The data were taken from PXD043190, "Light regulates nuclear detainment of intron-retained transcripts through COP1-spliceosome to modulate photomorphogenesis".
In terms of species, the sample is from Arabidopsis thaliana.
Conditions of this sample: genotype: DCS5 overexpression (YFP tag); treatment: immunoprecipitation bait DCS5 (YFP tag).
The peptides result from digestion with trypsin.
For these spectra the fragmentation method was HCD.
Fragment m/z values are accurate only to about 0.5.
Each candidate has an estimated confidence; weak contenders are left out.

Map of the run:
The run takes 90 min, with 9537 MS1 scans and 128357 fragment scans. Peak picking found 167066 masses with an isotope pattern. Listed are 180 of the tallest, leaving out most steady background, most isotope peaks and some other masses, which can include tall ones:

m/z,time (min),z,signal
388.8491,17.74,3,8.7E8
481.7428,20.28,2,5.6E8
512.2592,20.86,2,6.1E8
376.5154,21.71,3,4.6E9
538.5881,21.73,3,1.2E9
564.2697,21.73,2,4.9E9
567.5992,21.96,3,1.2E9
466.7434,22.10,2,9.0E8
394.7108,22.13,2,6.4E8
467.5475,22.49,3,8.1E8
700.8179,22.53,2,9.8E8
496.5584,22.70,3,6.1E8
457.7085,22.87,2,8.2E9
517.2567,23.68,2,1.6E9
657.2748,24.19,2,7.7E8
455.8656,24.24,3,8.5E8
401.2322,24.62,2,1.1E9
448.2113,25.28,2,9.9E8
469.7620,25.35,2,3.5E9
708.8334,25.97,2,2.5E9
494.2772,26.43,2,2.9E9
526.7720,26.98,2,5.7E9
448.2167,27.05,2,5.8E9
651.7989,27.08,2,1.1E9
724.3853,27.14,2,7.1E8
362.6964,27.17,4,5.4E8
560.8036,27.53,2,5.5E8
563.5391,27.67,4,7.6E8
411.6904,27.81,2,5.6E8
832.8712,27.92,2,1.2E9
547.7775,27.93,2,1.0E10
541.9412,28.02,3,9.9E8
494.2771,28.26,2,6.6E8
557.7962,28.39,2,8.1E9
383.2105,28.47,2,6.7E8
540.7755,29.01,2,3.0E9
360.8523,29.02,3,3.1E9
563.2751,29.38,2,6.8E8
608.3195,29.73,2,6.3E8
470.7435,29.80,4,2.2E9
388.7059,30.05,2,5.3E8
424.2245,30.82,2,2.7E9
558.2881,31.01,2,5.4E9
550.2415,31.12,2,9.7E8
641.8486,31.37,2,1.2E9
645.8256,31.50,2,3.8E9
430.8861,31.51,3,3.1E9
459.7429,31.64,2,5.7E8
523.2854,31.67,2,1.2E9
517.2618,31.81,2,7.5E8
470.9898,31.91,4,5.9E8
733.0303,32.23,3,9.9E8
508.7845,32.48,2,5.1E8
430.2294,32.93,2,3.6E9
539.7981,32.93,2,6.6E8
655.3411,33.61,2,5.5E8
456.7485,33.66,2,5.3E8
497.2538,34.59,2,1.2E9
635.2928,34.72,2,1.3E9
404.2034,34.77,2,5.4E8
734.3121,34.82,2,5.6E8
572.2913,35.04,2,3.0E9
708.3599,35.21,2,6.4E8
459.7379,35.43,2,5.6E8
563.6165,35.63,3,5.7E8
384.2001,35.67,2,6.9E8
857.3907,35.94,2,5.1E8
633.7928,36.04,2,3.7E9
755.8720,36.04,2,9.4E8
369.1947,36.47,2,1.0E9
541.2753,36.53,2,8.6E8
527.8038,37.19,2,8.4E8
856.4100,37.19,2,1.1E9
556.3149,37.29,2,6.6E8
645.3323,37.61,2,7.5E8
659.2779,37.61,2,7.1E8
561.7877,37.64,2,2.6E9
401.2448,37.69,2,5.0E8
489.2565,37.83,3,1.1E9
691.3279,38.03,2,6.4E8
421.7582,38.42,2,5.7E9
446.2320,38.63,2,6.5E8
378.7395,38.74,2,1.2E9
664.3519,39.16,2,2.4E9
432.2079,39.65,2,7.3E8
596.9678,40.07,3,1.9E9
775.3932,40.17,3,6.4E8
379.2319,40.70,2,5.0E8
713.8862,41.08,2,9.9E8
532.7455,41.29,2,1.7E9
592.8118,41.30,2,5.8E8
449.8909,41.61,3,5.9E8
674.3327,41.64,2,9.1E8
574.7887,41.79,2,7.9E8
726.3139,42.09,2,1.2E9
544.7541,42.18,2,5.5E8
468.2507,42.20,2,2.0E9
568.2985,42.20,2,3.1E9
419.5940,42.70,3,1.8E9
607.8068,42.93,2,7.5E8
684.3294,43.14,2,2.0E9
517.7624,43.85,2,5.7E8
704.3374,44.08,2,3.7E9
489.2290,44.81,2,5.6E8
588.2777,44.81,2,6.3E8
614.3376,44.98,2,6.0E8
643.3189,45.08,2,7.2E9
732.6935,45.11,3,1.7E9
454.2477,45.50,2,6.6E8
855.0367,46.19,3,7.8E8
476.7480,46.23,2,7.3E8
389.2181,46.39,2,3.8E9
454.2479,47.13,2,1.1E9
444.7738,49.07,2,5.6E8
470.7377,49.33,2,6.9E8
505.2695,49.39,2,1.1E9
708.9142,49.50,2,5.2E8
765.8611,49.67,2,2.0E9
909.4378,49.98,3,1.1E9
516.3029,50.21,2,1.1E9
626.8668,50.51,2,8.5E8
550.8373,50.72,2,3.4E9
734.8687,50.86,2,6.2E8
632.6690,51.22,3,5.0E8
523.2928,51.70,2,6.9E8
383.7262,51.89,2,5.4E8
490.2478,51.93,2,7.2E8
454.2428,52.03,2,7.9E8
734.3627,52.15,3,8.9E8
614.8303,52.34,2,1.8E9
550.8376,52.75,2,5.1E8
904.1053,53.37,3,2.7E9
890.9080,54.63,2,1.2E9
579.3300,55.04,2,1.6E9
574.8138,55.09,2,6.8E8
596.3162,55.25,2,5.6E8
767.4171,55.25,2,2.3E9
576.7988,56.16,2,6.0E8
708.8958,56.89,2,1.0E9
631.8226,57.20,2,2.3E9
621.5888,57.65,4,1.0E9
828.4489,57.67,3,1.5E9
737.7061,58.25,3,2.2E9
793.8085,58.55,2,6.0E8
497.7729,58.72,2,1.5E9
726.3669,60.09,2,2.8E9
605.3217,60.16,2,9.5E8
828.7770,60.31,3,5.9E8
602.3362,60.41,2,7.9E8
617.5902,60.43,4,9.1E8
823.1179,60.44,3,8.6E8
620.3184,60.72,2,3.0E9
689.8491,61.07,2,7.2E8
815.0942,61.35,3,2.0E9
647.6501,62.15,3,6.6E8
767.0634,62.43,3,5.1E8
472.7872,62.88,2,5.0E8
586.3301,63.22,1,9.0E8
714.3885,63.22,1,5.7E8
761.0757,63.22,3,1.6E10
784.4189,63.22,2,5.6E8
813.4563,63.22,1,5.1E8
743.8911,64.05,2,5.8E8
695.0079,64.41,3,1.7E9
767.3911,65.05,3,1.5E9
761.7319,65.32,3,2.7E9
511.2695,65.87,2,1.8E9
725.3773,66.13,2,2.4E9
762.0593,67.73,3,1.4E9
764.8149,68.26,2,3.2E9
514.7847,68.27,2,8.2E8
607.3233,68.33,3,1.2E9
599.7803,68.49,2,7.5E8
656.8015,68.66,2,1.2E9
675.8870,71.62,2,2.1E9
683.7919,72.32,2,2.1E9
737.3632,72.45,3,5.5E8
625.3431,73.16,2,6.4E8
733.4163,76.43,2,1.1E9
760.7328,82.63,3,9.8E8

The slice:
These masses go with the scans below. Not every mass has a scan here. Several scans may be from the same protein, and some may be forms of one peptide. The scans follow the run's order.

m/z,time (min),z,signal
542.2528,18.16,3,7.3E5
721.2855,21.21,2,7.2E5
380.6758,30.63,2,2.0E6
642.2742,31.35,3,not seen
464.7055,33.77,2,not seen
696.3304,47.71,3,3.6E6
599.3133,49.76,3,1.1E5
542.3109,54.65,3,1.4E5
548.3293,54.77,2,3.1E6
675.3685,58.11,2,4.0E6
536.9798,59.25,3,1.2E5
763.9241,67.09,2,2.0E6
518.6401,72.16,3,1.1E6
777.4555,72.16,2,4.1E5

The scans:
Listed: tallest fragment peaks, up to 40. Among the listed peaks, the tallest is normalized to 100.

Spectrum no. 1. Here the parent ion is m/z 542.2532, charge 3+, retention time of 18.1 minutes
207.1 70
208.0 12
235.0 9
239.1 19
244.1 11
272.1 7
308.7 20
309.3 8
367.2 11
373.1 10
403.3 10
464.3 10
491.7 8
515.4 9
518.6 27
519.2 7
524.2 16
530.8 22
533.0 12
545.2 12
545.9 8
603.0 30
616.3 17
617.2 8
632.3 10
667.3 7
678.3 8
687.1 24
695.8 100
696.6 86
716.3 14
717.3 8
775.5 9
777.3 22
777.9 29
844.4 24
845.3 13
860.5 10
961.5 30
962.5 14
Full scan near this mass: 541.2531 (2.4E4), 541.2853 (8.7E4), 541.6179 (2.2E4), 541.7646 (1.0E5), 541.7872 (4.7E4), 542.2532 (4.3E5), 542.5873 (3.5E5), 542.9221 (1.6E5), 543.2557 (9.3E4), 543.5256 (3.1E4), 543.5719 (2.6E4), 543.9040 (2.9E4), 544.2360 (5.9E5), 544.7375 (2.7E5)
Top hit: AYGEDKTEDSRPEK [secure]
Peak identities: 207.1 = a2 | 235.0 = b2 | 308.7 = y5²⁺ | 373.1 = y3 | 403.3 = b4-H2O | 545.2 = y9²⁺ | 603.0 = y10²⁺ | 616.3 = y5 | 617.2 = y5 isotope | 667.3 = y11²⁺ | 687.1 = y12-H2O²⁺ | 695.8 = y12²⁺ | 777.3 = y13²⁺ | 860.5 = y7 | 961.5 = y8 | 962.5 = y8 isotope

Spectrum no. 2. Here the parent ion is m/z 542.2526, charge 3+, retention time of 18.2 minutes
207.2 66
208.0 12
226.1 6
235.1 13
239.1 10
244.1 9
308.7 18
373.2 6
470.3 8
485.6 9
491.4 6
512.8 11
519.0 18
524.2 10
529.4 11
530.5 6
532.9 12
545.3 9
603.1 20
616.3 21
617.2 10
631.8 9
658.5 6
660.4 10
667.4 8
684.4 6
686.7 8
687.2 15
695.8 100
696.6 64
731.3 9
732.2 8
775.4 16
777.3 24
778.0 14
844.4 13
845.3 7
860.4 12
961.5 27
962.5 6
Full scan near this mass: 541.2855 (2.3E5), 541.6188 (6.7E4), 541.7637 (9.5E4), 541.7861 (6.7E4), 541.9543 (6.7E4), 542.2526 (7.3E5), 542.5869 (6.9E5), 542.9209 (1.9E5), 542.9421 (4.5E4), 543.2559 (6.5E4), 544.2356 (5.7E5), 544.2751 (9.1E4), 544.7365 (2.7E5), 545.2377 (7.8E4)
Same precursor as scan 1 and at about the same time. Recurring here: that scan's y5²⁺, y7, y8, y9²⁺, y10²⁺, y11²⁺, y12²⁺ and y13²⁺.
Top hit: AYGEDKTEDSRPEK [secure]
Peak identities: 207.2 = a2 | 235.1 = b2 | 308.7 = y5²⁺ | 373.2 = y3 | 529.4 = y4 | 545.3 = y9²⁺ | 603.1 = y10²⁺ | 616.3 = y5 | 617.2 = y5 isotope | 658.5 = y11-H2O²⁺ | 667.4 = y11²⁺ | 695.8 = y12²⁺ | 731.3 = y6 | 777.3 = y13²⁺ | 860.4 = y7 | 961.5 = y8 | 962.5 = y8 isotope

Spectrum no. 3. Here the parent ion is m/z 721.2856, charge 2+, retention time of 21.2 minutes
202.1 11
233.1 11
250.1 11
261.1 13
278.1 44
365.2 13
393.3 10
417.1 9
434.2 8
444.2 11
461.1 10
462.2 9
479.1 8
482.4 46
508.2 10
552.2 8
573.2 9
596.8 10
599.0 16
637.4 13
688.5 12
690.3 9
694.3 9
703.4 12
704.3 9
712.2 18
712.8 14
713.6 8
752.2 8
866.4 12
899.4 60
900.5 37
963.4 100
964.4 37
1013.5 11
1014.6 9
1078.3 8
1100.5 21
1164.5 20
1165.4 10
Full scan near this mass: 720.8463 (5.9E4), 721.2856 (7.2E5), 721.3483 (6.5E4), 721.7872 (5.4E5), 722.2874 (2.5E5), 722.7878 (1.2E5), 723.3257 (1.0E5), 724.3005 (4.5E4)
Top hit: YNSNPNDEDAM[+15.9949]R [secure]
Peak identities: 250.1 = a2 | 261.1 = b2-NH3 | 278.1 = b2 | 365.2 = b3 | 393.3 = y3 | 461.1 = b4-H2O | 479.1 = b4 | 482.4 = y8²⁺ | 508.2 = y4 | 637.4 = y5 | 690.3 = b6 | 712.2 = precursor-H2O²⁺ | 752.2 = y6 | 866.4 = y7 | 963.4 = y8 | 964.4 = y8 isotope | 1164.5 = y10 | 1165.4 = y10 isotope

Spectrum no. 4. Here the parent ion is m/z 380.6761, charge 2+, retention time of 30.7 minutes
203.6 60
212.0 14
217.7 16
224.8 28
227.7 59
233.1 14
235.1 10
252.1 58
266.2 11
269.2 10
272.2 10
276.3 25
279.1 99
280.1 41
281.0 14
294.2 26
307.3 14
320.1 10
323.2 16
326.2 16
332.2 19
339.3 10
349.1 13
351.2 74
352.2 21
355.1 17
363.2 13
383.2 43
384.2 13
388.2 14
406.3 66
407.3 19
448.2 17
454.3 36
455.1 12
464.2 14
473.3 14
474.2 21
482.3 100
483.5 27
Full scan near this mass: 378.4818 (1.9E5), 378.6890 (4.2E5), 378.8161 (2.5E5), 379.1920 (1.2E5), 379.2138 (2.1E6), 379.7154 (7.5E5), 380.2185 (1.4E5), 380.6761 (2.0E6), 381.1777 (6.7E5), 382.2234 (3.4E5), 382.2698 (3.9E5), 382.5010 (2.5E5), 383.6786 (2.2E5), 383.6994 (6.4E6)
Top hit: VGHGMPY [probable]
Peak identities: 266.2 = a3 | 279.1 = y2 | 294.2 = b3 | 351.2 = b4 | 352.2 = b4 isotope | 464.2 = b5-H2O | 482.3 = b5

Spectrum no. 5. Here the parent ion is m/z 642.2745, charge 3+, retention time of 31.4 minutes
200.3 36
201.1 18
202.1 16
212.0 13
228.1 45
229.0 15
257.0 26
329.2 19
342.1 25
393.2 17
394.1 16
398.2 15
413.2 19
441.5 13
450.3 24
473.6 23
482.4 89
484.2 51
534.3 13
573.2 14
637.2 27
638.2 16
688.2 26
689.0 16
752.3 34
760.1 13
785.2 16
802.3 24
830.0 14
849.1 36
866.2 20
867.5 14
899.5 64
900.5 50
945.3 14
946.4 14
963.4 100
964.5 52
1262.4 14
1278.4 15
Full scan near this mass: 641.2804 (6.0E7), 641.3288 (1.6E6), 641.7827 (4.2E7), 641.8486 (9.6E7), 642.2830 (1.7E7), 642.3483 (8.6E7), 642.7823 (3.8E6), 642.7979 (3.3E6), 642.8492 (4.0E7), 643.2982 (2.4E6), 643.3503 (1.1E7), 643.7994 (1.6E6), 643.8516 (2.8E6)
Relative to scan 3, the neutral mass is about 483.25 Da heavier. Recurring here: that scan's y3, y5, y6, y7, y8 and y8²⁺.
Top hit: NINAAYNSNPNDEDAM[+15.9949]R [secure]
Peak identities: 228.1 = b2 | 342.1 = b3 | 393.2 = y3 | 413.2 = b4 | 482.4 = y8²⁺ | 484.2 = b5 | 637.2 = y5 | 752.3 = y6 | 802.3 = b15²⁺ | 849.1 = y15²⁺ | 866.2 = y7 | 945.3 = y8-H2O or b9-NH3 | 963.4 = y8 | 964.5 = y8 isotope | 1278.4 = y11

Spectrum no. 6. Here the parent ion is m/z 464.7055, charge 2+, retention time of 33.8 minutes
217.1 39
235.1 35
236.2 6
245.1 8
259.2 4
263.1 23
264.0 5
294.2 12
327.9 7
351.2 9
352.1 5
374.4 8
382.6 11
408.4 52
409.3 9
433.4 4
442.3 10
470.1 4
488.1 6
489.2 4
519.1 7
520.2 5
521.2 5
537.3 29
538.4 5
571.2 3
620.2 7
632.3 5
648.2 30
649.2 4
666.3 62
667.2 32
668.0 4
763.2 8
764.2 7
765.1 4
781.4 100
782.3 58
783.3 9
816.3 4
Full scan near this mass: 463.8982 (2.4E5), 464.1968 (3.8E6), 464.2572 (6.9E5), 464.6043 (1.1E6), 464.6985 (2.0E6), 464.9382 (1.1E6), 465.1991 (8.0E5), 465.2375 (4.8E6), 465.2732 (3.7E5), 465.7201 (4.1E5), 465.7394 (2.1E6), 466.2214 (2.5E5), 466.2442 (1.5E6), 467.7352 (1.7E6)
Top hit: FDEEGGFK [secure]
Peak identities: 235.1 = a2 | 245.1 = b2-H2O | 263.1 = b2 | 294.2 = y2 | 351.2 = y3 | 408.4 = y4 | 409.3 = y4 isotope | 521.2 = b4 | 537.3 = y5 | 538.4 = y5 isotope | 666.3 = y6 | 667.2 = y6 isotope | 781.4 = y7

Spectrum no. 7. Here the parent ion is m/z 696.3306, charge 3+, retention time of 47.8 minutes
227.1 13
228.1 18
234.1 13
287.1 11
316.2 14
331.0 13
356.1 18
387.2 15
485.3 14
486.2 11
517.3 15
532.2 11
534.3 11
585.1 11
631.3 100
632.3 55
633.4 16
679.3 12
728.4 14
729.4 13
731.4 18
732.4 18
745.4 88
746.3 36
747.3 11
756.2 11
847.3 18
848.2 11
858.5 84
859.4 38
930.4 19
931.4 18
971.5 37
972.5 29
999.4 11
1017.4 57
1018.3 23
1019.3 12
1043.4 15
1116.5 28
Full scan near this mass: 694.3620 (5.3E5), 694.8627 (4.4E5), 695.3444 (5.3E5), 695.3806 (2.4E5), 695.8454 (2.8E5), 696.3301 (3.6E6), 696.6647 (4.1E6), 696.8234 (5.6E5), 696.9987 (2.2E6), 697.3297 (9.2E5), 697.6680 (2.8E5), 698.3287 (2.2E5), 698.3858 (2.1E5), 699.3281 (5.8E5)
Top hit: AVSDQTEGGGDVLLNPEEEK [probable]
Peak identities: 316.2 = y5²⁺ | 387.2 = y3-H2O | 517.3 = y4-NH3 | 534.3 = y4 | 631.3 = y5 | 632.3 = y5 isotope | 679.3 = y13²⁺ | 728.4 = y6-NH3 | 731.4 = b7 | 745.4 = y6 | 746.3 = y6 isotope | 858.5 = y7 | 859.4 = y7 isotope | 971.5 = y8 | 972.5 = y8 isotope | 999.4 = b11-H2O or y19-H2O²⁺ | 1017.4 = b11 | 1018.3 = b11 isotope | 1116.5 = b12

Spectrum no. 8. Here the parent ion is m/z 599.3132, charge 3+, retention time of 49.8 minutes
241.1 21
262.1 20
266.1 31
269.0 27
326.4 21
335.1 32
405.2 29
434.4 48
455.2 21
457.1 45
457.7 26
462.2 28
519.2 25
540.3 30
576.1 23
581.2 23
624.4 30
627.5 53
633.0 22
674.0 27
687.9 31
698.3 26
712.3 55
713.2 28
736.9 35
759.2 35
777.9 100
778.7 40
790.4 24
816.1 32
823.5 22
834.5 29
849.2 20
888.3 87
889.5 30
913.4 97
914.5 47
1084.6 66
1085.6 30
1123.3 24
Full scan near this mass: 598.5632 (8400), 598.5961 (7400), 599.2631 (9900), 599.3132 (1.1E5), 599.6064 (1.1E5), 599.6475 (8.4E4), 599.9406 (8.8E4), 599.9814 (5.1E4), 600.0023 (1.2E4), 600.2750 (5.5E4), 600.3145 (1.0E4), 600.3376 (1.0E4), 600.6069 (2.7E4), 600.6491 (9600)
Top hit: KISDMHPVEIVDAVDK [probable]
Peak identities: 262.1 = y2 | 405.2 = b7²⁺ | 455.2 = b8²⁺ | 519.2 = b9²⁺ or y14³⁺ | 576.1 = b10²⁺ | 674.0 = b12-H2O²⁺ | 712.3 = b6 | 713.2 = b6 isotope | 759.2 = y7 | 777.9 = y14²⁺ | 834.5 = y15²⁺ | 888.3 = y8 | 889.5 = y8 isotope | 1084.6 = y10 | 1085.6 = y10 isotope

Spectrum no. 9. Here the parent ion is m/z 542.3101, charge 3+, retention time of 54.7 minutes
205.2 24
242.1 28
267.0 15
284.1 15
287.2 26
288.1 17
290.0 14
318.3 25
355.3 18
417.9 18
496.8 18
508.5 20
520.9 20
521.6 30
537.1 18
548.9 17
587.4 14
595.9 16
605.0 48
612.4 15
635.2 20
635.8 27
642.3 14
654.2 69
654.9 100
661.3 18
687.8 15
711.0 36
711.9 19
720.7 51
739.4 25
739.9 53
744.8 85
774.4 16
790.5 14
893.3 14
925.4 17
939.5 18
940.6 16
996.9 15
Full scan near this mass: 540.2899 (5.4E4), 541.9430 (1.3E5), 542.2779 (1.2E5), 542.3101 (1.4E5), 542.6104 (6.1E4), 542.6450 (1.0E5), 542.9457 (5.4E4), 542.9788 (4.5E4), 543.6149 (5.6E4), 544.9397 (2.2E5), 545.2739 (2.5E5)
Top hit: M[+15.9949]GLVLRPAPSIGELR [probable]
Peak identities: 205.2 = b2 | 318.3 = b3 | 587.4 = y5 | 595.9 = b12-H2O²⁺ or y11-H2O²⁺ | 605.0 = y11²⁺ or b12²⁺ | 654.9 = y12²⁺ | 711.0 = y13²⁺ | 739.9 = y14²⁺ | 939.5 = y9

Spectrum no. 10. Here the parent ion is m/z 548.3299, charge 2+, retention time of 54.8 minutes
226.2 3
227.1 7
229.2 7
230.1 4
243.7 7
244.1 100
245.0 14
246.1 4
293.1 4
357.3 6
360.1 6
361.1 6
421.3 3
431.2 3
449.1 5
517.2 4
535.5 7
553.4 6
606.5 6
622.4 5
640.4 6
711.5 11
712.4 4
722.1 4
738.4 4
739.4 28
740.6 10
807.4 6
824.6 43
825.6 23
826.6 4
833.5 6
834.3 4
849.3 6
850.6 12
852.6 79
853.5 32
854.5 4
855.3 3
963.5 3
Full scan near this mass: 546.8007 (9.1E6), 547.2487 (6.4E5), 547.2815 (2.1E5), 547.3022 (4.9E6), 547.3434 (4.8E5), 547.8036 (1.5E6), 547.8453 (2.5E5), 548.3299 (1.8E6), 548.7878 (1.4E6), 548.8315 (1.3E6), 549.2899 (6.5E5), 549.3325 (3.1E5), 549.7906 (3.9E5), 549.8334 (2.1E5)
Top hit: RSPLVSVLPQ [secure]
Peak identities: 244.1 = y2 or b2 | 357.3 = y3 | 535.5 = b5-H2O | 553.4 = b5 | 622.4 = b6-H2O | 640.4 = b6 | 711.5 = a7 | 738.4 = y7-NH3 | 739.4 = b7 | 740.6 = b7 isotope | 852.6 = y8 or b8

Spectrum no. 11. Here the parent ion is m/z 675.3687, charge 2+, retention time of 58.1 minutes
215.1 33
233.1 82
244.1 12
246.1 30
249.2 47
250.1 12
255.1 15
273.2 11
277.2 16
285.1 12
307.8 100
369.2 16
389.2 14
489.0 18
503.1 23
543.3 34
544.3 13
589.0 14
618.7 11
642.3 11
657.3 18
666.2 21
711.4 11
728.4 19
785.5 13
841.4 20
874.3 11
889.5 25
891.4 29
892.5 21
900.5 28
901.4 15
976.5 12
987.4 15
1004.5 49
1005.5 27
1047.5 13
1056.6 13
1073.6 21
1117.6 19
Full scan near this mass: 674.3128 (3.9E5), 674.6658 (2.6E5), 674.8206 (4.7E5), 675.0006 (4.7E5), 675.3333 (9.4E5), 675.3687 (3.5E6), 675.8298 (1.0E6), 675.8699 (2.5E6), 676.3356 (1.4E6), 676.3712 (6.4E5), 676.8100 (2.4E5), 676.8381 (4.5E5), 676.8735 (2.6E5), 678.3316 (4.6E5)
Top hit: IYADKENGIITL [probable]
Peak identities: 215.1 = y2-H2O | 233.1 = y2 | 249.2 = a2 | 277.2 = b2 | 618.7 = y11²⁺ | 666.2 = precursor-H2O²⁺ | 874.3 = b8-NH3 | 891.4 = b8 | 892.5 = b8 isotope | 976.5 = a9 | 987.4 = b9-NH3 | 1004.5 = b9 | 1005.5 = b9 isotope | 1056.6 = y10-NH3 | 1073.6 = y10 | 1117.6 = b10

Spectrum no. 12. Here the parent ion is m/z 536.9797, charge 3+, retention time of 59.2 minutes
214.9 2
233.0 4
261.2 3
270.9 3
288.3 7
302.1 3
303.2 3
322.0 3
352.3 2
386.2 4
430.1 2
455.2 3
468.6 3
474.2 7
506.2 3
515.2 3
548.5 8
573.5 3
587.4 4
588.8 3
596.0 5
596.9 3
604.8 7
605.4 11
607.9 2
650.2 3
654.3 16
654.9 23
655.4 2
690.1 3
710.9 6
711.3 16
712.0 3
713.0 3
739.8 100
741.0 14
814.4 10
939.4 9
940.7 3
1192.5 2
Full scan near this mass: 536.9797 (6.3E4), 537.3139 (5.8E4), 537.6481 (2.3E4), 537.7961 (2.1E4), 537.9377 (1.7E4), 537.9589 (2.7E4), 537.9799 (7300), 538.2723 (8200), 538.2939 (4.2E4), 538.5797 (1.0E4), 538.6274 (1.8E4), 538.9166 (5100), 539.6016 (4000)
Against scan 9, this peptide measures about 15.99 Da lighter. The peaks in common include that scan's y5, y9, y12²⁺, y13²⁺ and y14²⁺. Moved by the same mass: scan 9's b3 to 302.1.
Top hit: MGLVLRPAPSIGELR [secure]
Peak identities: 288.3 = y2 | 302.1 = b3 | 386.2 = y7²⁺ | 474.2 = y4 | 548.5 = y10²⁺ | 587.4 = y5 | 596.0 = y11-H2O²⁺ | 604.8 = y11²⁺ | 654.9 = y12²⁺ | 711.3 = y13²⁺ | 739.8 = y14²⁺ | 939.4 = y9 | 1192.5 = b12

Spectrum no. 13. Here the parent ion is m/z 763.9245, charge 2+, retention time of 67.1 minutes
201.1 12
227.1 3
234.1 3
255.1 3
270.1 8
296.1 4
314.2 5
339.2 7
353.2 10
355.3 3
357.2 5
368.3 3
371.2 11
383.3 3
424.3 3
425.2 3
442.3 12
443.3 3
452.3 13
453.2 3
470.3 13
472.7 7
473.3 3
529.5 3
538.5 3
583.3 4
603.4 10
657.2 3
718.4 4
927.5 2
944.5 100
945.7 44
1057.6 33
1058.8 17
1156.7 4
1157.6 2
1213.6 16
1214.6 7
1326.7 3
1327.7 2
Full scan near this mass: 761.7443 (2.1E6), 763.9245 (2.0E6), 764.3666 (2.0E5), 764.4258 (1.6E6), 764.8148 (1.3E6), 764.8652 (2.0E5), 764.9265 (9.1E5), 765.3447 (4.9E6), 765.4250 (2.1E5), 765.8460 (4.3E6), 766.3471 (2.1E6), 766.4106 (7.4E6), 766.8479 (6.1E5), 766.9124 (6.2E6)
Top hit: SLLGVIPEDSEVIR [secure]
Peak identities: 201.1 = b2 | 270.1 = y2-H2O | 296.1 = b3-H2O | 314.2 = b3 | 353.2 = b4-H2O | 371.2 = b4 | 424.3 = y7²⁺ | 442.3 = a5 | 452.3 = b5-H2O | 470.3 = b5 | 472.7 = y8²⁺ | 529.5 = y9²⁺ | 583.3 = b6 | 603.4 = y5 | 718.4 = y6 | 927.5 = y8-NH3 | 944.5 = y8 | 945.7 = y8 isotope | 1057.6 = y9 | 1058.8 = y9 isotope | 1156.7 = y10 | 1157.6 = y10 isotope | 1213.6 = y11 | 1214.6 = y11 isotope | 1326.7 = y12 | 1327.7 = y12 isotope

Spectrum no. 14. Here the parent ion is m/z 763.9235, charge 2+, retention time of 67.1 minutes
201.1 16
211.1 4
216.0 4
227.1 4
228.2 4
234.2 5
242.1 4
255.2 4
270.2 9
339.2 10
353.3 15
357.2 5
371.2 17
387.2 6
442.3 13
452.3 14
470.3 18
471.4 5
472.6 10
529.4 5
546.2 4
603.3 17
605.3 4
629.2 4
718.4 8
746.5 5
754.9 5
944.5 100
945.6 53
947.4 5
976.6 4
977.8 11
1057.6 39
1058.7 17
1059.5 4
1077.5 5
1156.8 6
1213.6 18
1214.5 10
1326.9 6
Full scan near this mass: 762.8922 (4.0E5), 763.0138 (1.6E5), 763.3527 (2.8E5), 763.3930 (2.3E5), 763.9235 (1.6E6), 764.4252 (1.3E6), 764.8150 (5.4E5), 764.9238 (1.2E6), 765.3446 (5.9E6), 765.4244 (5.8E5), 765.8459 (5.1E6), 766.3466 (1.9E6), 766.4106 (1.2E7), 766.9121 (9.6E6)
Same precursor as scan 13 and at about the same time. Recurring here: scan 13's y5, y6, y8, y8²⁺, y9, y9²⁺, y10 and y11.
Top hit: SLLGVIPEDSEVIR [secure]
Peak identities: 201.1 = b2 | 270.2 = y2-H2O | 353.3 = b4-H2O | 371.2 = b4 | 387.2 = y3 | 442.3 = a5 | 452.3 = b5-H2O | 470.3 = b5 | 471.4 = b5 isotope | 472.6 = y8²⁺ | 529.4 = y9²⁺ | 603.3 = y5 | 718.4 = y6 | 754.9 = precursor-H2O²⁺ | 944.5 = y8 | 945.6 = y8 isotope | 1057.6 = y9 | 1058.7 = y9 isotope | 1156.8 = y10 | 1213.6 = y11 | 1214.5 = y11 isotope

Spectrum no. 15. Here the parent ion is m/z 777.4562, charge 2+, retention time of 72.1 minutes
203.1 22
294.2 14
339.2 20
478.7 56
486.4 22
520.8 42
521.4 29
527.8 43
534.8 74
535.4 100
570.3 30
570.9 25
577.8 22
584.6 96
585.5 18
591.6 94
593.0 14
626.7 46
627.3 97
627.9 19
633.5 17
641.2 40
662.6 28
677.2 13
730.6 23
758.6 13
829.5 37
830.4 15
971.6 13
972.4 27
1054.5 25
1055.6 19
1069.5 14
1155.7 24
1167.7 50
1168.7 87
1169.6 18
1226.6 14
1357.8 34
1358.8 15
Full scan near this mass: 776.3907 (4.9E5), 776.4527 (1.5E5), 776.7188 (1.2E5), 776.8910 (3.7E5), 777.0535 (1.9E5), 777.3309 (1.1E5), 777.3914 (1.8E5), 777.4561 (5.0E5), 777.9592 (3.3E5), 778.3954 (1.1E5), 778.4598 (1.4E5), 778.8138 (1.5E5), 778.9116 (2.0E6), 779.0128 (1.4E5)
Top hit: VPPVVEHAPAGLIAAL [secure]
Peak identities: 203.1 = y2 | 294.2 = b3 | 527.8 = b11²⁺ | 584.6 = b12²⁺ | 758.6 = b7 | 829.5 = b8 | 830.4 = b8 isotope | 1054.5 = b11 | 1055.6 = b11 isotope | 1167.7 = b12 | 1357.8 = y14 | 1358.8 = y14 isotope

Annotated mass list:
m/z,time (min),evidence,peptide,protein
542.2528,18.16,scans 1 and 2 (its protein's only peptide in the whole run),AYGEDKTEDSRPEK,ASN3 (rests on one peptide)
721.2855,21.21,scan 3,YNSNPNDEDAM[+15.9949]R,HSP90-6
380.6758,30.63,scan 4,VGHGMPY,TIC55
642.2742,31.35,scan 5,NINAAYNSNPNDEDAM[+15.9949]R,HSP90-6
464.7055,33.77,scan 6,FDEEGGFK,NRPB1
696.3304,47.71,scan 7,AVSDQTEGGGDVLLNPEEEK,TIC55
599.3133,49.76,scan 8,KISDMHPVEIVDAVDK,NRPB1
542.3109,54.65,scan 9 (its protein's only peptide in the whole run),M[+15.9949]GLVLRPAPSIGELR,Alpha/beta-Hydrolases superfamily protein (F4JKN4) (rests on one peptide)
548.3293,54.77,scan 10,RSPLVSVLPQ,TIC55
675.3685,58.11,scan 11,IYADKENGIITL,HSP90-6
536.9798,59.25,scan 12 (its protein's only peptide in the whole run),MGLVLRPAPSIGELR,Alpha/beta-Hydrolases superfamily protein (F4JKN4) (rests on one peptide)
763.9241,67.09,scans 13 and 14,SLLGVIPEDSEVIR,MIND1
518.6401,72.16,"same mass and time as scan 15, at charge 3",VPPVVEHAPAGLIAAL,TIC55
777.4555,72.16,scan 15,VPPVVEHAPAGLIAAL,TIC55

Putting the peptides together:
- Scans 3, 5 and 11: 3 peptides of Heat shock protein 90-6, mitochondrial (HSP90-6, F4JFN3). These scans cover residues 157-168 and 709-725 of its 799 residues.
- Scans 4, 7, 10 and 15: 4 peptides of Protein TIC 55, chloroplastic (TIC55, Q9SK50). These scans cover residues 56-75, 340-349, 405-411 and 423-438 of its 539 residues.
- Scans 6 and 8: 2 peptides of DNA-directed RNA polymerase II subunit RPB1 (NRPB1, P18616). These scans cover residues 997-1012 and 1313-1320 of its 1839 residues.